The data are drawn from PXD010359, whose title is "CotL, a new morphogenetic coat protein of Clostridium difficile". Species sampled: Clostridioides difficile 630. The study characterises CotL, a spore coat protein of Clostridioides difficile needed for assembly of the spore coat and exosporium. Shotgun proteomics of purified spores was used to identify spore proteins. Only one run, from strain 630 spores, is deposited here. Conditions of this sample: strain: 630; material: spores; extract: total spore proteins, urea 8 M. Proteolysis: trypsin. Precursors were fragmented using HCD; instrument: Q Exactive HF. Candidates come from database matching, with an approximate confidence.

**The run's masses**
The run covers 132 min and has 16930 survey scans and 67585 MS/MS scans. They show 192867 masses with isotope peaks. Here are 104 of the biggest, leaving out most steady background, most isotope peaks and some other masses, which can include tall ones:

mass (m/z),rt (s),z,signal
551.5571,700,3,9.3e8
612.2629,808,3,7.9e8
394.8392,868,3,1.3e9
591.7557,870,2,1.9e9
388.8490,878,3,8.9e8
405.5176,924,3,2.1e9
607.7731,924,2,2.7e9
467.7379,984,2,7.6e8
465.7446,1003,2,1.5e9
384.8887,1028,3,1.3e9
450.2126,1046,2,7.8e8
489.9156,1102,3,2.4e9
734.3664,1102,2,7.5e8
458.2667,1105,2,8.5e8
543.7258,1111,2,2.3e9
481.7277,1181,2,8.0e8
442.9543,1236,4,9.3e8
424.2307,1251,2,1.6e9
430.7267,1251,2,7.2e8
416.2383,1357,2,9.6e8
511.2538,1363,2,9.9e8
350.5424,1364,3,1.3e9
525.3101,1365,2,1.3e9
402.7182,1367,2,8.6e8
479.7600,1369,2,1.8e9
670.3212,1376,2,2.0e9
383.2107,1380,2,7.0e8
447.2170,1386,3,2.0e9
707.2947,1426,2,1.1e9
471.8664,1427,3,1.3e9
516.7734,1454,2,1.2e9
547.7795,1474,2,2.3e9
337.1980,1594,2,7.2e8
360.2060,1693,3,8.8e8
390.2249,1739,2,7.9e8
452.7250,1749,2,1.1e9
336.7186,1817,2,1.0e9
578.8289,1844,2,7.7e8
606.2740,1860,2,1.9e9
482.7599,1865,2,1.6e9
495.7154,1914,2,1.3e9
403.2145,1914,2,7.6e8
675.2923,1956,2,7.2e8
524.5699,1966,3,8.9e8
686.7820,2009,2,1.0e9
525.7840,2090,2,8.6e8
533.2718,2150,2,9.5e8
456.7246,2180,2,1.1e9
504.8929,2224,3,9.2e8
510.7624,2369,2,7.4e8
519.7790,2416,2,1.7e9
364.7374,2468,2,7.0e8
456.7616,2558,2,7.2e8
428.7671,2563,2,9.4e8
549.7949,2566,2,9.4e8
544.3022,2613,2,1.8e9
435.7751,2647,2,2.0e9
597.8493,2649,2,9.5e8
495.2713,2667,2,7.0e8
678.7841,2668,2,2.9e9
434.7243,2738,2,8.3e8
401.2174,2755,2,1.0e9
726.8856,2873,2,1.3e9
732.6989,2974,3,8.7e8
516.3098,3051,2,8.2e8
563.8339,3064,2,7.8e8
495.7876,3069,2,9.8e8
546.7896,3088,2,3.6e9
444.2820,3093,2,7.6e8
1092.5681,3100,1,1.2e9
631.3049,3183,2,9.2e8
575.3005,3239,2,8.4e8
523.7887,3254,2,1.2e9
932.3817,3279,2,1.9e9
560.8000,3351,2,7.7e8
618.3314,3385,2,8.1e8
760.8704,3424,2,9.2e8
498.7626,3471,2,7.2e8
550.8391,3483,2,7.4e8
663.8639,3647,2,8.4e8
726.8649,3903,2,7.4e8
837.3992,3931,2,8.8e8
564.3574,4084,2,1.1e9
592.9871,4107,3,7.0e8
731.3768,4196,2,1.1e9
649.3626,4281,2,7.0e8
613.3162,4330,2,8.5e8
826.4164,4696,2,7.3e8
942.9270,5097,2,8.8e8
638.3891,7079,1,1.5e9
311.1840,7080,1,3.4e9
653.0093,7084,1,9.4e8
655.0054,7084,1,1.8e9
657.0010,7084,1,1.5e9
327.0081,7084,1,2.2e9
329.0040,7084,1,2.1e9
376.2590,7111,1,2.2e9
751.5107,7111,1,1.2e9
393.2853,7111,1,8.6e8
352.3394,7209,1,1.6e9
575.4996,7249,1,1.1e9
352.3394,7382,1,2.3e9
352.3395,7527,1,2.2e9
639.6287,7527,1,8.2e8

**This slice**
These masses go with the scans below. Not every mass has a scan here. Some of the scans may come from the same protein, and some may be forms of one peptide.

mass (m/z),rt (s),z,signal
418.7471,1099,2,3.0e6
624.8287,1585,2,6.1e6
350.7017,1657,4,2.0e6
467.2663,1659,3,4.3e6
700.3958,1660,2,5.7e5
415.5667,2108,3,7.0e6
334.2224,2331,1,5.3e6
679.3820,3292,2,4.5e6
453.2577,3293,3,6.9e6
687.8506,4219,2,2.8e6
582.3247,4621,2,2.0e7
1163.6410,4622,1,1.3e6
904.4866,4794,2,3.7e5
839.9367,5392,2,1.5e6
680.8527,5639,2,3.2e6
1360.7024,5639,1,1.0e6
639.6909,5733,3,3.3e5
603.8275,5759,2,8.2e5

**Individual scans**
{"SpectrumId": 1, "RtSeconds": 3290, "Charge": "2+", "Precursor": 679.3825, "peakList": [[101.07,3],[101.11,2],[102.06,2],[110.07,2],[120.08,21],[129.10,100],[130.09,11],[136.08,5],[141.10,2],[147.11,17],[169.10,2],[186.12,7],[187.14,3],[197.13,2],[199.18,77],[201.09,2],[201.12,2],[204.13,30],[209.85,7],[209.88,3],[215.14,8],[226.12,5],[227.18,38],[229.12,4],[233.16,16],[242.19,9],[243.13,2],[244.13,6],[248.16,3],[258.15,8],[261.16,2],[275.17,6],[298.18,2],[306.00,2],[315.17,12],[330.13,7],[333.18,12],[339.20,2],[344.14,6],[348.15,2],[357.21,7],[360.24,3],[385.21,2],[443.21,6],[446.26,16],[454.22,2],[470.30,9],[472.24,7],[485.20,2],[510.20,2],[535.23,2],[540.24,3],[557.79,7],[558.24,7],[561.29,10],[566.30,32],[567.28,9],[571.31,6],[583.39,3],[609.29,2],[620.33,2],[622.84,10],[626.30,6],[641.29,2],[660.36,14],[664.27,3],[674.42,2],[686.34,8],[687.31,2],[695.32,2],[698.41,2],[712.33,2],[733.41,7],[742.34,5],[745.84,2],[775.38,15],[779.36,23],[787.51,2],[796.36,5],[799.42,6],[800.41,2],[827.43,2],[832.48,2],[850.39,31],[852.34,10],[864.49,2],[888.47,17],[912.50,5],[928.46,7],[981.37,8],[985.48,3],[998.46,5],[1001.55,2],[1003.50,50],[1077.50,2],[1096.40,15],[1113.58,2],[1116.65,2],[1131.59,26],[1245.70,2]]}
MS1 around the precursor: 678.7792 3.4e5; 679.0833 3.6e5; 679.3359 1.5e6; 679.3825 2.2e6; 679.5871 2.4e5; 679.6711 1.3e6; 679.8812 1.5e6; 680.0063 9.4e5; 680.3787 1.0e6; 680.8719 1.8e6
Putative peptide: ILKDLDVDIEGK
Confidence: 0.99
Alternative assignments: -
From: Hypoxanthine phosphoribosyltransferase (hpt, Q183C4)
Assigned peaks: 147.11: y1; 204.13: y2; 333.18: y3; 446.26: y4; 561.29: y5; 660.36: y6; 775.38: y7; 888.47: y8; 1003.50: y9; 1131.59: y10; 566.30: y10++; 622.84: y11++; 227.18: b2; 470.30: b4; 698.41: b6; 129.10: y1-H2O; 130.09: y1-NH3; 186.12: y2-H2O; 315.17: y3-H2O; 985.48: y9-H2O; 1113.58: y10-H2O; 557.79: y10-NH3++; 199.18: a2; 201.12: internal DL-CO; 215.14: internal IE-CO; 229.12: internal DL; 242.19: internal LK; 243.13: internal IE; 244.13: internal KD; 344.14: internal DLD; 357.21: internal LKD; 443.21: internal DLDV; 472.24: internal KDLD; 101.11: imm K; 102.06: imm E

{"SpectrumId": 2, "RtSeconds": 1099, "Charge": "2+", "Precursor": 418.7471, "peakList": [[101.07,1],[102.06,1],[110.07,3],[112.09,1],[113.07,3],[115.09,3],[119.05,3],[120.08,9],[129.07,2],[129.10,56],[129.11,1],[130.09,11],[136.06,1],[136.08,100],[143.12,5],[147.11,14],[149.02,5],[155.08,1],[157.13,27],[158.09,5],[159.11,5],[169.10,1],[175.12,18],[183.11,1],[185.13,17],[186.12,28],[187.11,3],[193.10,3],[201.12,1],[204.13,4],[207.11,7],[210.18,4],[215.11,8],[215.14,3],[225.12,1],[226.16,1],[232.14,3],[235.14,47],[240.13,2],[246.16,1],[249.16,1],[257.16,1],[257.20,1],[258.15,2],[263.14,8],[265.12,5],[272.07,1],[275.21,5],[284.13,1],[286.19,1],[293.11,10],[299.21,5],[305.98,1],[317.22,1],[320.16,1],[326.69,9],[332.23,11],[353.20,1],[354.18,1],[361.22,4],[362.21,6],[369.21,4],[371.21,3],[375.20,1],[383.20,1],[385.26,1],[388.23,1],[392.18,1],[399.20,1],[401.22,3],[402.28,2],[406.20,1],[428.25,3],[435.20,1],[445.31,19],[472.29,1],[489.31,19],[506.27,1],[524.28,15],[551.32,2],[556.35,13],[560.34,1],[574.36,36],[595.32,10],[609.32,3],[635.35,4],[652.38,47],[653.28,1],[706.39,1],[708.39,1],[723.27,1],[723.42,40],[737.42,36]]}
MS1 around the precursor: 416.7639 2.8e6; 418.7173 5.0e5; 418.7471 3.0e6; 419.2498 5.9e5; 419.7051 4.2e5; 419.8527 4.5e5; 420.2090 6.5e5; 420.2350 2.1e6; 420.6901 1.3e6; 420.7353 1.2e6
Putative peptide: VYELGKK
Confidence: 0.95
Alternative assignments: -
From: Hypoxanthine phosphoribosyltransferase (hpt, Q183C4)
Assigned peaks: 147.11: y1; 275.21: y2; 332.23: y3; 445.31: y4; 574.36: y5; 737.42: y6; 369.21: y6++; 263.14: b2; 392.18: b3; 129.10: y1-H2O; 130.09: y1-NH3; 257.20: y2-H2O; 556.35: y5-H2O; 235.14: a2; 299.21: internal LGK; 406.20: internal YEL; 428.25: internal ELGK; 102.06: imm E; 136.08: imm Y

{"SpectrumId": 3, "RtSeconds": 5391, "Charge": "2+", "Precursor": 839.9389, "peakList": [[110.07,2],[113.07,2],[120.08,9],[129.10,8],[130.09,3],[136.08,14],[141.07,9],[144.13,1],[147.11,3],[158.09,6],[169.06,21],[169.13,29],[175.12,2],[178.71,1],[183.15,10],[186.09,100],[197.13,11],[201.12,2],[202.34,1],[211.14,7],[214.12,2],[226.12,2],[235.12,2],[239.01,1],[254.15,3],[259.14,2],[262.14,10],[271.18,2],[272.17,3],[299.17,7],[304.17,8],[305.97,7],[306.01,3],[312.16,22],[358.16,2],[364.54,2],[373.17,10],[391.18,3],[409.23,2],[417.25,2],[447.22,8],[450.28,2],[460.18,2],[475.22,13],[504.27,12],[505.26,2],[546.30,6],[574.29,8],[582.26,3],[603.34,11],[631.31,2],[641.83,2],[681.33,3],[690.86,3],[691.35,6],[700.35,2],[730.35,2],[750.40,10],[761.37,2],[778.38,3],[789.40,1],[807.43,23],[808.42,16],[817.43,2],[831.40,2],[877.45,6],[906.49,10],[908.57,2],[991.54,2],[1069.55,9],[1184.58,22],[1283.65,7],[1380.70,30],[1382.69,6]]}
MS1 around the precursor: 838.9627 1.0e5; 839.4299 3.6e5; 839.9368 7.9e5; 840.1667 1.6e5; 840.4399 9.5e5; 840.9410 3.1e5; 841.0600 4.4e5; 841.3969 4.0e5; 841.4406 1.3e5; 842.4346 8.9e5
Putative peptide: ANIPVDYVGFVIEDK
Confidence: 0.99
Alternative assignments: -
From: Hypoxanthine phosphoribosyltransferase (hpt, Q183C4)
Assigned peaks: 147.11: y1; 262.14: y2; 391.18: y3; 504.27: y4; 603.34: y5; 750.40: y6; 807.43: y7; 906.49: y8; 1069.55: y9; 1184.58: y10; 1283.65: y11; 1380.70: y12; 690.86: y12++; 186.09: b2; 299.17: b3; 129.10: y1-H2O; 130.09: y1-NH3; 373.17: y3-H2O; 789.40: y7-H2O; 169.06: b2-NH3; 158.09: a2; 271.18: a3; 169.13: internal PV-CO; 183.15: internal IP-CO; 197.13: internal PV; 211.14: internal IP; 304.17: internal VGF; 312.16: internal PVD; 358.16: internal IED; 417.25: internal GFVI; 475.22: internal PVDY; 574.29: internal PVDYV; 631.31: internal PVDYVG; 120.08: imm F; 136.08: imm Y

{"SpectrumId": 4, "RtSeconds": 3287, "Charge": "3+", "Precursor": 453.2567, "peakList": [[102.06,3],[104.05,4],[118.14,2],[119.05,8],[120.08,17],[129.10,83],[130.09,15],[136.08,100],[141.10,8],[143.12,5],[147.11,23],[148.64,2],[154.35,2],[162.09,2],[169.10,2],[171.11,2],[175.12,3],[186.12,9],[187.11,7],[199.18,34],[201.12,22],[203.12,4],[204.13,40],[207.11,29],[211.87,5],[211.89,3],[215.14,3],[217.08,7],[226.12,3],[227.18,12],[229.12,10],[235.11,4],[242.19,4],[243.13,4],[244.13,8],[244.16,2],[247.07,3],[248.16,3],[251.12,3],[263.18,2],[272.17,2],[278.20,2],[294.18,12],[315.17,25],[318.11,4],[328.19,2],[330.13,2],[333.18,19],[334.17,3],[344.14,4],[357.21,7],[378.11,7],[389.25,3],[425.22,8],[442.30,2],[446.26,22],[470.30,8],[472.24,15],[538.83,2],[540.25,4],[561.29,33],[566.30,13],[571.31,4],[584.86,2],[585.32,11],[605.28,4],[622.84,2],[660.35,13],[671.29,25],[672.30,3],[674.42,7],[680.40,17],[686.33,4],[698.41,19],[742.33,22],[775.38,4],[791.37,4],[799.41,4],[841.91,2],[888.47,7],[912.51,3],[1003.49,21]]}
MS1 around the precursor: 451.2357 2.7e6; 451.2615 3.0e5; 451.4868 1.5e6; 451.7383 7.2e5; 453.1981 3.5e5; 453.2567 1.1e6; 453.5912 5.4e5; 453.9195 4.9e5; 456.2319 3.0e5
The same neutral mass as scan 1, at another charge and at about the same time. The peaks in common include that scan's y4, y5, y6, y7, y8, y9, y10++ and y11++.
Putative peptide: ILKDLDVDIEGK
Confidence: 0.99
Alternative assignments: -
From: Hypoxanthine phosphoribosyltransferase (hpt, Q183C4)
Assigned peaks: 147.11: y1; 204.13: y2; 333.18: y3; 446.26: y4; 561.29: y5; 660.35: y6; 775.38: y7; 888.47: y8; 1003.49: y9; 566.30: y10++; 622.84: y11++; 227.18: b2; 470.30: b4; 698.41: b6; 912.51: b8; 129.10: y1-H2O; 130.09: y1-NH3; 186.12: y2-H2O; 187.11: y2-NH3; 315.17: y3-H2O; 680.40: b6-H2O; 199.18: a2; 442.30: a4; 328.19: internal LDV; 330.13: internal DVD; 344.14: internal DLD; 357.21: internal LKD; 472.24: internal KDLD; 102.06: imm E

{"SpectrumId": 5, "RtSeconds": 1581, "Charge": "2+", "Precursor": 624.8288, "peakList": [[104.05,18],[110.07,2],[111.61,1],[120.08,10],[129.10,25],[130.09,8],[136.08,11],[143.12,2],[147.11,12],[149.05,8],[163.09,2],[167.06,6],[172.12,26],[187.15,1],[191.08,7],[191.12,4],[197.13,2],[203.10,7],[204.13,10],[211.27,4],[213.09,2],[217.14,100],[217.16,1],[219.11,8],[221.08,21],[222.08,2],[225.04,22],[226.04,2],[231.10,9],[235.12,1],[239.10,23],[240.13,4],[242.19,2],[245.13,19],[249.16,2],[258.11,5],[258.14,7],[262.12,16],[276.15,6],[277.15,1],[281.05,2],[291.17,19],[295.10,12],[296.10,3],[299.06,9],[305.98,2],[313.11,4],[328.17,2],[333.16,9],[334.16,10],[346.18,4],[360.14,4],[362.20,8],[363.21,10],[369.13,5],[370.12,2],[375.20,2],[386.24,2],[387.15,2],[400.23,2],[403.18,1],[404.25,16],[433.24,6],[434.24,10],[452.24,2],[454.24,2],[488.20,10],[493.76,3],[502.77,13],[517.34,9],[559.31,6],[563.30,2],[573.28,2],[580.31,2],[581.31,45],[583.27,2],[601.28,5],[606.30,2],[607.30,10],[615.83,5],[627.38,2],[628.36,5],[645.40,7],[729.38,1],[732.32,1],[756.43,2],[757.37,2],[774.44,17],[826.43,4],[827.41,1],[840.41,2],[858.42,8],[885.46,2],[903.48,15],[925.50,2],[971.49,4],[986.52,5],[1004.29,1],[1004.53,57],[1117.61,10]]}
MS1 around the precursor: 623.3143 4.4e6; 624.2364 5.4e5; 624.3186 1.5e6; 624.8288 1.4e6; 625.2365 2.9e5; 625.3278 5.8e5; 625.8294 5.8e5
Putative peptide: MLTEEQIKEK
Confidence: 0.99
Alternative assignments: -
From: Hypoxanthine phosphoribosyltransferase (hpt, Q183C4)
Assigned peaks: 147.11: y1; 276.15: y2; 404.25: y3; 517.34: y4; 645.40: y5; 774.44: y6; 903.48: y7; 452.24: y7++; 1004.53: y8; 502.77: y8++; 1117.61: y9; 559.31: y9++; 245.13: b2; 346.18: b3; 732.32: b6; 129.10: y1-H2O; 130.09: y1-NH3; 258.14: y2-H2O; 386.24: y3-H2O; 627.38: y5-H2O; 628.36: y5-NH3; 756.43: y6-H2O; 885.46: y7-H2O; 986.52: y8-H2O; 493.76: y8-H2O++; 328.17: b3-H2O; 217.14: a2; 615.83: prec-H2O++; 203.10: internal TE-CO; 213.09: internal TE-H2O; 231.10: internal TE; 242.19: internal IK; 258.11: internal EQ; 360.14: internal TEE; 387.15: internal EEQ; 488.20: internal TEEQ; 104.05: imm M

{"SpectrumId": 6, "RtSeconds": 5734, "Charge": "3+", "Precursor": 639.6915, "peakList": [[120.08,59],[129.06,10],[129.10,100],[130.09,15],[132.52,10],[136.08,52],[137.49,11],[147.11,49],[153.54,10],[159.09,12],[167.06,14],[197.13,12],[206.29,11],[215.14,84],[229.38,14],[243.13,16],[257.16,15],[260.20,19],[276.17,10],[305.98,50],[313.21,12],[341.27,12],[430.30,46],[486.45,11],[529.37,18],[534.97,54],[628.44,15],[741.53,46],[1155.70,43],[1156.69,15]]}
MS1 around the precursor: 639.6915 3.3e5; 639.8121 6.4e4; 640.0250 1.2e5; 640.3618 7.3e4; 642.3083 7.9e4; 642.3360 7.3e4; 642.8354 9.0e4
Putative peptide: IEEDFKGEDLLVVGILK
Confidence: 0.99
Alternative assignments: -
From: Hypoxanthine phosphoribosyltransferase (hpt, Q183C4)
Assigned peaks: 147.11: y1; 260.20: y2; 430.30: y4; 529.37: y5; 628.44: y6; 741.53: y7; 1155.70: y11; 243.13: b2; 129.10: y1-H2O; 130.09: y1-NH3; 215.14: a2; 276.17: internal FK; 120.08: imm F

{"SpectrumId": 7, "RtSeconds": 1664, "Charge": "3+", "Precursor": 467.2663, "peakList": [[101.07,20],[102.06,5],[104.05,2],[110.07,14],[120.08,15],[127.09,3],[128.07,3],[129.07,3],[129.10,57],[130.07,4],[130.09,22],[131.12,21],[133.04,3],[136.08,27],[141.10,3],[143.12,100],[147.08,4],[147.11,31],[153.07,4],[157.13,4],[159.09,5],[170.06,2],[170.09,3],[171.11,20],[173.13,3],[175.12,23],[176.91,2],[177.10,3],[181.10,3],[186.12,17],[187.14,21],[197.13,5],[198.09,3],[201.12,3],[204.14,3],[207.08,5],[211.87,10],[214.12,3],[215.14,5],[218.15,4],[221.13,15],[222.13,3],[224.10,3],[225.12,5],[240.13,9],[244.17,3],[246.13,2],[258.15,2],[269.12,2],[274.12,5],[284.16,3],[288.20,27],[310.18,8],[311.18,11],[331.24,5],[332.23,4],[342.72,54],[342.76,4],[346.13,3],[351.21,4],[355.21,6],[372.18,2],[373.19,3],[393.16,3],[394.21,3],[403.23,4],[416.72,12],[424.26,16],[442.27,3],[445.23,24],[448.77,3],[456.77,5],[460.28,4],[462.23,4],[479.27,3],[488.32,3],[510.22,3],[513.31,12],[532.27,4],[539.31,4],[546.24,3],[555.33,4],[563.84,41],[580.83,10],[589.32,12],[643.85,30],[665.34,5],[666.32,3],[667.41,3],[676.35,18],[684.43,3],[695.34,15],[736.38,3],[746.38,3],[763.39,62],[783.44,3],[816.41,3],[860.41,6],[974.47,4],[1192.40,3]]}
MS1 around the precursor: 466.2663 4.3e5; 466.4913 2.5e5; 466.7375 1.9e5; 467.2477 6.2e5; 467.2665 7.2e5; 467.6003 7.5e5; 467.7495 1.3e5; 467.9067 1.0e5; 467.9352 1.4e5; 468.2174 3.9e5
Putative peptide: LC[Carbamidomethyl]TLLDKPQRR
Confidence: 0.90
Alternative assignments: -
From: Hypoxanthine phosphoribosyltransferase (hpt, Q183C4)
Assigned peaks: 175.12: y1; 684.43: y5; 342.72: y5++; 456.77: y7++; 513.31: y8++; 563.84: y9++; 643.85: y10++; 274.12: b2; 539.31: y4-NH3; 667.41: y5-NH3; 555.33: y9-NH3++; 246.13: a2; 101.07: imm Q; 133.04: imm C(cam)
Likely also present: GLSSEELAK/2 at m/z 467.25, with 147.11: y1; 171.11: b2; 218.15: y2; 258.15: b3; 331.24: y3; 460.28: y4; 589.32: y5; 676.35: y6; 763.39: y7

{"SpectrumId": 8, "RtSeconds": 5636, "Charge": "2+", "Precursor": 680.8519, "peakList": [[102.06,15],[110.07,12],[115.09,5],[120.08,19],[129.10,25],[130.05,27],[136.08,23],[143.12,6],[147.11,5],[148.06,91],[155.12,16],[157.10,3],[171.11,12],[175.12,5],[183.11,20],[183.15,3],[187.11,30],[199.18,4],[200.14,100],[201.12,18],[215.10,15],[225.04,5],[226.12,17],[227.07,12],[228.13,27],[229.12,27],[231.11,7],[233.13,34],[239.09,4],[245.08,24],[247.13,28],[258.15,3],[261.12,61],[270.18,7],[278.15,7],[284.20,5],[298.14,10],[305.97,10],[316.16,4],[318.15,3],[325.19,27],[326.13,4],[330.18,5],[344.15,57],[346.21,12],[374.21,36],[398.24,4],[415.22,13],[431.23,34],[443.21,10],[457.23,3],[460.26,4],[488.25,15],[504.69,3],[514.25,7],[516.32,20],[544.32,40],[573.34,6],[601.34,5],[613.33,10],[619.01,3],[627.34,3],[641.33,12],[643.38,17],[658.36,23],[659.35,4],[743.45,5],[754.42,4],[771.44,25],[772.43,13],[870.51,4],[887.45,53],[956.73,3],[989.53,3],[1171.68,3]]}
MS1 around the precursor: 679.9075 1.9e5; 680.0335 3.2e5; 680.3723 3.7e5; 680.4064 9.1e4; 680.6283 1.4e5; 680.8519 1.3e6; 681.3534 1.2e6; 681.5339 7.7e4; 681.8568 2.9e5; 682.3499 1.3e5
Putative peptide: NLPYIGIVEDVE
Confidence: 0.98
Alternative assignments: -
From: Hypoxanthine phosphoribosyltransferase (hpt, Q183C4)
Assigned peaks: 148.06: y1; 247.13: y2; 228.13: b2; 325.19: b3; 488.25: b4; 601.34: b5; 658.36: b6; 771.44: b7; 870.51: b8; 130.05: y1-H2O; 229.12: y2-H2O; 344.15: y3-H2O; 641.33: b6-NH3; 754.42: b7-NH3; 200.14: a2; 460.26: a4; 573.34: a5; 743.45: a7; 143.12: internal IG-CO; 171.11: internal IG; 187.11: internal DV-CO; 215.10: internal DV; 227.07: internal ED-H2O; 233.13: internal PY-CO; 245.08: internal ED; 261.12: internal PY; 270.18: internal GIV; 284.20: internal IGI; 374.21: internal LPY; 431.23: internal PYIG; 443.21: internal VEDV; 457.23: internal IVED; 544.32: internal PYIGI; 643.38: internal PYIGIV; 102.06: imm E; 136.08: imm Y

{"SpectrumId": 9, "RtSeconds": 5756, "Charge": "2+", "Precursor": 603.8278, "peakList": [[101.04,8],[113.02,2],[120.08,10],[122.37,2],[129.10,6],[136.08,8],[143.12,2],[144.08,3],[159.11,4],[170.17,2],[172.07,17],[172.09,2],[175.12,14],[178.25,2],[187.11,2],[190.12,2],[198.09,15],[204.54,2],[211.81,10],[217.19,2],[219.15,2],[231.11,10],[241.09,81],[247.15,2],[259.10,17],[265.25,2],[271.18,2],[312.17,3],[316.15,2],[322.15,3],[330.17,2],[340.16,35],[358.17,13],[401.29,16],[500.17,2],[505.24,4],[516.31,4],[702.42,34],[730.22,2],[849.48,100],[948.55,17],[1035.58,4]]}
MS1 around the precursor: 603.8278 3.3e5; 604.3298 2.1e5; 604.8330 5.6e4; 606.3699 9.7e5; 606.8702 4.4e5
Putative peptide: [Carbamyl]-GASVFVSDLIR
Confidence: 0.90
Alternative assignments: -
From: Hypoxanthine phosphoribosyltransferase (hpt, Q183C4)
Assigned peaks: 175.12: y1; 401.29: y3; 516.31: y4; 702.42: y6; 849.48: y7; 948.55: y8; 1035.58: y9; 101.04: b1; 172.07: b2; 259.10: b3; 358.17: b4; 505.24: b5; 271.18: y2-NH3; 241.09: b3-H2O; 340.16: b4-H2O; 144.08: a2; 231.11: a3; 159.11: internal SV-CO; 187.11: internal SV; 219.15: internal VF-CO; 247.15: internal VF; 316.15: internal SDL; 120.08: imm F

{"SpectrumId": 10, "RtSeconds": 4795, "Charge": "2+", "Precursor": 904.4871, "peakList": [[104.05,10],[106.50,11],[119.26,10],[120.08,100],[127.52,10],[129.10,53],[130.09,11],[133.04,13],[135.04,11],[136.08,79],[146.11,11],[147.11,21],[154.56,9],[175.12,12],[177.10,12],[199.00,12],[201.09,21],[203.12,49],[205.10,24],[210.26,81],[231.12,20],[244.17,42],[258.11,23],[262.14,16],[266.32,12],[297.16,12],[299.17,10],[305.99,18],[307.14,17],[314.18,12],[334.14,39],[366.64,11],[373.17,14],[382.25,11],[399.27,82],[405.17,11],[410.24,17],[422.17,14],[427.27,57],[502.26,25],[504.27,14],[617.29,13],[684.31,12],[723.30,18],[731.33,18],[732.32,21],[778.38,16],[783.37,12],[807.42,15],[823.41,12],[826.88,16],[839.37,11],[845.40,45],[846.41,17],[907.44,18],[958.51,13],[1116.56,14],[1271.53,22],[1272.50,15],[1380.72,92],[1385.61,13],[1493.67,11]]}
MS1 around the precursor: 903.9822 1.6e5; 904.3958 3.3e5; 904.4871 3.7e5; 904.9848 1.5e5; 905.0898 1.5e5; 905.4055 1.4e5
Putative peptide: KANIPVDYVGFVIEDK via the M+1 peak
Confidence: 0.90
Alternative assignments: -
From: Hypoxanthine phosphoribosyltransferase (hpt, Q183C4)
Assigned peaks: 147.11: y1; 262.14: y2; 504.27: y4; 807.42: y7; 1380.72: y12; 314.18: b3; 427.27: b4; 129.10: y1-H2O; 130.09: y1-NH3; 373.17: y3-H2O; 297.16: b3-NH3; 410.24: b4-NH3; 399.27: a4; 299.17: internal ANI; 120.08: imm F; 136.08: imm Y

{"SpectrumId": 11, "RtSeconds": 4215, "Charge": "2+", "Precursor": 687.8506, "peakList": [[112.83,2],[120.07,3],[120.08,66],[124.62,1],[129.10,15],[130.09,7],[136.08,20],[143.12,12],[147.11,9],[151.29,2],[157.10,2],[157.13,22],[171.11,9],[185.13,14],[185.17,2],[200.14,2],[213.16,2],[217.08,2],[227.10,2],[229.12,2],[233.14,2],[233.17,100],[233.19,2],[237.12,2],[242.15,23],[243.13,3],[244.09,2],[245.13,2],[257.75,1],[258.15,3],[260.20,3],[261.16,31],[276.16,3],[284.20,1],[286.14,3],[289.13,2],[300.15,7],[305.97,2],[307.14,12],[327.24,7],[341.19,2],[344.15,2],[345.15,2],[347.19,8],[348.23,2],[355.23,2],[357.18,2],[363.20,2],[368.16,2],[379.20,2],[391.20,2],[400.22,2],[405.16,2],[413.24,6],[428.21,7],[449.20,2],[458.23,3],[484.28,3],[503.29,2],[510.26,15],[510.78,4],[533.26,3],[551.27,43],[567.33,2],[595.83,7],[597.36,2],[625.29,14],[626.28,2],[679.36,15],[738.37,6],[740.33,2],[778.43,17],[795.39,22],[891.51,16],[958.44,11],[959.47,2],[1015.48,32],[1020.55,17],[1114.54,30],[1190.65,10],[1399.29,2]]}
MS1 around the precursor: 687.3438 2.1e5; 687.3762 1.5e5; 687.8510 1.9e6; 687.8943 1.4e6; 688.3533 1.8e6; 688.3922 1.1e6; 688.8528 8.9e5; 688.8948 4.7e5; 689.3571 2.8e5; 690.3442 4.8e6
Putative peptide: FIVGYGIDYAEK
Confidence: 0.99
Alternative assignments: -
From: Hypoxanthine phosphoribosyltransferase (hpt, Q183C4)
Assigned peaks: 147.11: y1; 276.16: y2; 347.19: y3; 510.26: y4; 625.29: y5; 738.37: y6; 795.39: y7; 1015.48: y9; 1114.54: y10; 261.16: b2; 129.10: y1-H2O; 130.09: y1-NH3; 258.15: y2-H2O; 233.17: a2; 143.12: internal GI-CO; 157.10: internal VG; 171.11: internal GI; 185.17: internal IV-CO; 213.16: internal IV; 229.12: internal ID; 391.20: internal GYGI; 120.08: imm F; 136.08: imm Y
Likely also present: ALGLEIVKPFC[Carbamidomethyl]K/2 at m/z 687.89, with 185.13: b2; 242.15: b3; 307.14: y2; 355.23: b4; 484.28: b5; 551.27: y4; 597.36: b6; 679.36: y5; 778.43: y6; 891.51: y7

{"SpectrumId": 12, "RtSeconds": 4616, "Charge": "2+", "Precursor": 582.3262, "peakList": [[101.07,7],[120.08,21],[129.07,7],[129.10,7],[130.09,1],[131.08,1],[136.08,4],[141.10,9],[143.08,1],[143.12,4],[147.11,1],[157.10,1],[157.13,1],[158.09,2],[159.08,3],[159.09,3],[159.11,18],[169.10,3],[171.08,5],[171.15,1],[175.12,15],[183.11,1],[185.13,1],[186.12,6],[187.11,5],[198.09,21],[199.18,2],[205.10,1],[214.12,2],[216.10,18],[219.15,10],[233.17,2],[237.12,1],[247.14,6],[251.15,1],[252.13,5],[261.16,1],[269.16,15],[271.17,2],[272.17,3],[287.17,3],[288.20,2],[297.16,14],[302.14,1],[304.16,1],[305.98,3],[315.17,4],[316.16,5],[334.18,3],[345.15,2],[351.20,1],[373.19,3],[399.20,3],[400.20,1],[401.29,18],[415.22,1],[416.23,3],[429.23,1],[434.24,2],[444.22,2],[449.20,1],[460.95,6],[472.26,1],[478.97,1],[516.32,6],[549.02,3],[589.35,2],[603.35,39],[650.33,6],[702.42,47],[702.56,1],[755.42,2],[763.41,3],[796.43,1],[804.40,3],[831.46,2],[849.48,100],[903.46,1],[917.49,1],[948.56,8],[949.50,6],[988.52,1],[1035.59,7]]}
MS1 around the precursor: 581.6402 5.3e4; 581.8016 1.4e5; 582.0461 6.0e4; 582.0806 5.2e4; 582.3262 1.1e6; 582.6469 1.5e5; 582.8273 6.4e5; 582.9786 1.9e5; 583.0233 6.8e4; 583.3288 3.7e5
Against scan 9, the neutral mass is about 43.00 Da lighter. Recurring here: that scan's y1, y3, y4, y6, y7, y8 and y9. Moved by the same mass: scan 9's b2 to 129.07, b3 to 216.10, b4 to 315.17.
Putative peptide: GASVFVSDLIR
Confidence: 0.99
Alternative assignments: -
From: Hypoxanthine phosphoribosyltransferase (hpt, Q183C4)
Assigned peaks: 175.12: y1; 288.20: y2; 401.29: y3; 516.32: y4; 603.35: y5; 702.42: y6; 849.48: y7; 948.56: y8; 1035.59: y9; 129.07: b2; 216.10: b3; 315.17: b4; 158.09: y1-NH3; 271.17: y2-NH3; 198.09: b3-H2O; 297.16: b4-H2O; 444.22: b5-H2O; 101.07: a2; 287.17: a4; 131.08: internal AS-CO; 159.08: internal AS; 159.11: internal SV-CO; 169.10: internal SV-H2O; 187.11: internal SV; 219.15: internal VF-CO; 247.14: internal VF; 302.14: internal VSD; 334.18: internal SVF; 415.22: internal VSDL; 429.23: internal SDLI; 449.20: internal FVSD; 120.08: imm F

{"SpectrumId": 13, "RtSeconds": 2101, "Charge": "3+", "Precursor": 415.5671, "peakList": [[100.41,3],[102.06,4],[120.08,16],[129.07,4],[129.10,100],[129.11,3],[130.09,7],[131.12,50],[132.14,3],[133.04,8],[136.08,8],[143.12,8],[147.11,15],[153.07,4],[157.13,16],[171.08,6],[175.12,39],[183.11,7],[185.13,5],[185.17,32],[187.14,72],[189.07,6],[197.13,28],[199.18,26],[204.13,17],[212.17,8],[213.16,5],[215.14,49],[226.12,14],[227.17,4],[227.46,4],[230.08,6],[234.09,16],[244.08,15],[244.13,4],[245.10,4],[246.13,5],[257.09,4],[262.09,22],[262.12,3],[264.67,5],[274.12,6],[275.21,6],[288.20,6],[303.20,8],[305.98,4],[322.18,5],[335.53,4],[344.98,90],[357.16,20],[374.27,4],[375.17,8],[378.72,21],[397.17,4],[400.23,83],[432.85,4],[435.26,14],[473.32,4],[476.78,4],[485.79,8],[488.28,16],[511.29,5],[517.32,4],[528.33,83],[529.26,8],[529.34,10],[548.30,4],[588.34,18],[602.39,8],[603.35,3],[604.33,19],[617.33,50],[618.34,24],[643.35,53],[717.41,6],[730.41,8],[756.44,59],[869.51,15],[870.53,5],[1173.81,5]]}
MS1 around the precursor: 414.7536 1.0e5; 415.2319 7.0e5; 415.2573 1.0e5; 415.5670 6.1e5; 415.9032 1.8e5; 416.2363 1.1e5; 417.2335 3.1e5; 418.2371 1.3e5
Putative peptide: LC[Carbamidomethyl]TLLDKPQR via the M+1 peak
Confidence: 0.99
Alternative assignments: -
From: Hypoxanthine phosphoribosyltransferase (hpt, Q183C4)
Assigned peaks: 175.12: y1; 400.23: y3; 528.33: y4; 264.67: y4++; 643.35: y5; 322.18: y5++; 756.44: y6; 378.72: y6++; 869.51: y7; 435.26: y7++; 485.79: y8++; 274.12: b2; 375.17: b3; 476.78: y8-H2O++; 357.16: b3-H2O; 246.13: a2; 129.11: imm R; 133.04: imm C(cam)

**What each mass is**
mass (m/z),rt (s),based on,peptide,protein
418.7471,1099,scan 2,VYELGKK,hpt
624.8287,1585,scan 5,MLTEEQIKEK,hpt
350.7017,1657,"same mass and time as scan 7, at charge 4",LC[Carbamidomethyl]TLLDKPQRR,hpt
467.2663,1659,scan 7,LC[Carbamidomethyl]TLLDKPQRR,hpt
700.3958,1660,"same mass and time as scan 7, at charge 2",LC[Carbamidomethyl]TLLDKPQRR,hpt
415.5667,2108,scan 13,LC[Carbamidomethyl]TLLDKPQR via the M+1 peak,hpt
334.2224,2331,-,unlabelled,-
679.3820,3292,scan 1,ILKDLDVDIEGK,hpt
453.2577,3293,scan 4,ILKDLDVDIEGK,hpt
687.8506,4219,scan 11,FIVGYGIDYAEK,hpt
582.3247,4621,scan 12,GASVFVSDLIR,hpt
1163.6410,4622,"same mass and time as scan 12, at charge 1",GASVFVSDLIR,hpt
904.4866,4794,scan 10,KANIPVDYVGFVIEDK via the M+1 peak,hpt
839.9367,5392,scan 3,ANIPVDYVGFVIEDK,hpt
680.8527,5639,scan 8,NLPYIGIVEDVE,hpt
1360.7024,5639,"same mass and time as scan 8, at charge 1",NLPYIGIVEDVE,hpt
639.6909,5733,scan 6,IEEDFKGEDLLVVGILK,hpt
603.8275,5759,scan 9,[Carbamyl]-GASVFVSDLIR,hpt

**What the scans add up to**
- Scans 1, 2, 3, 4, 5, 6, 7, 8, 9, 10, 11, 12 and 13: 11 peptides of Hypoxanthine phosphoribosyltransferase (hpt, Q183C4). These scans cover residues 8-52, 80-91, 123-161 and 164-175 of its 175 residues.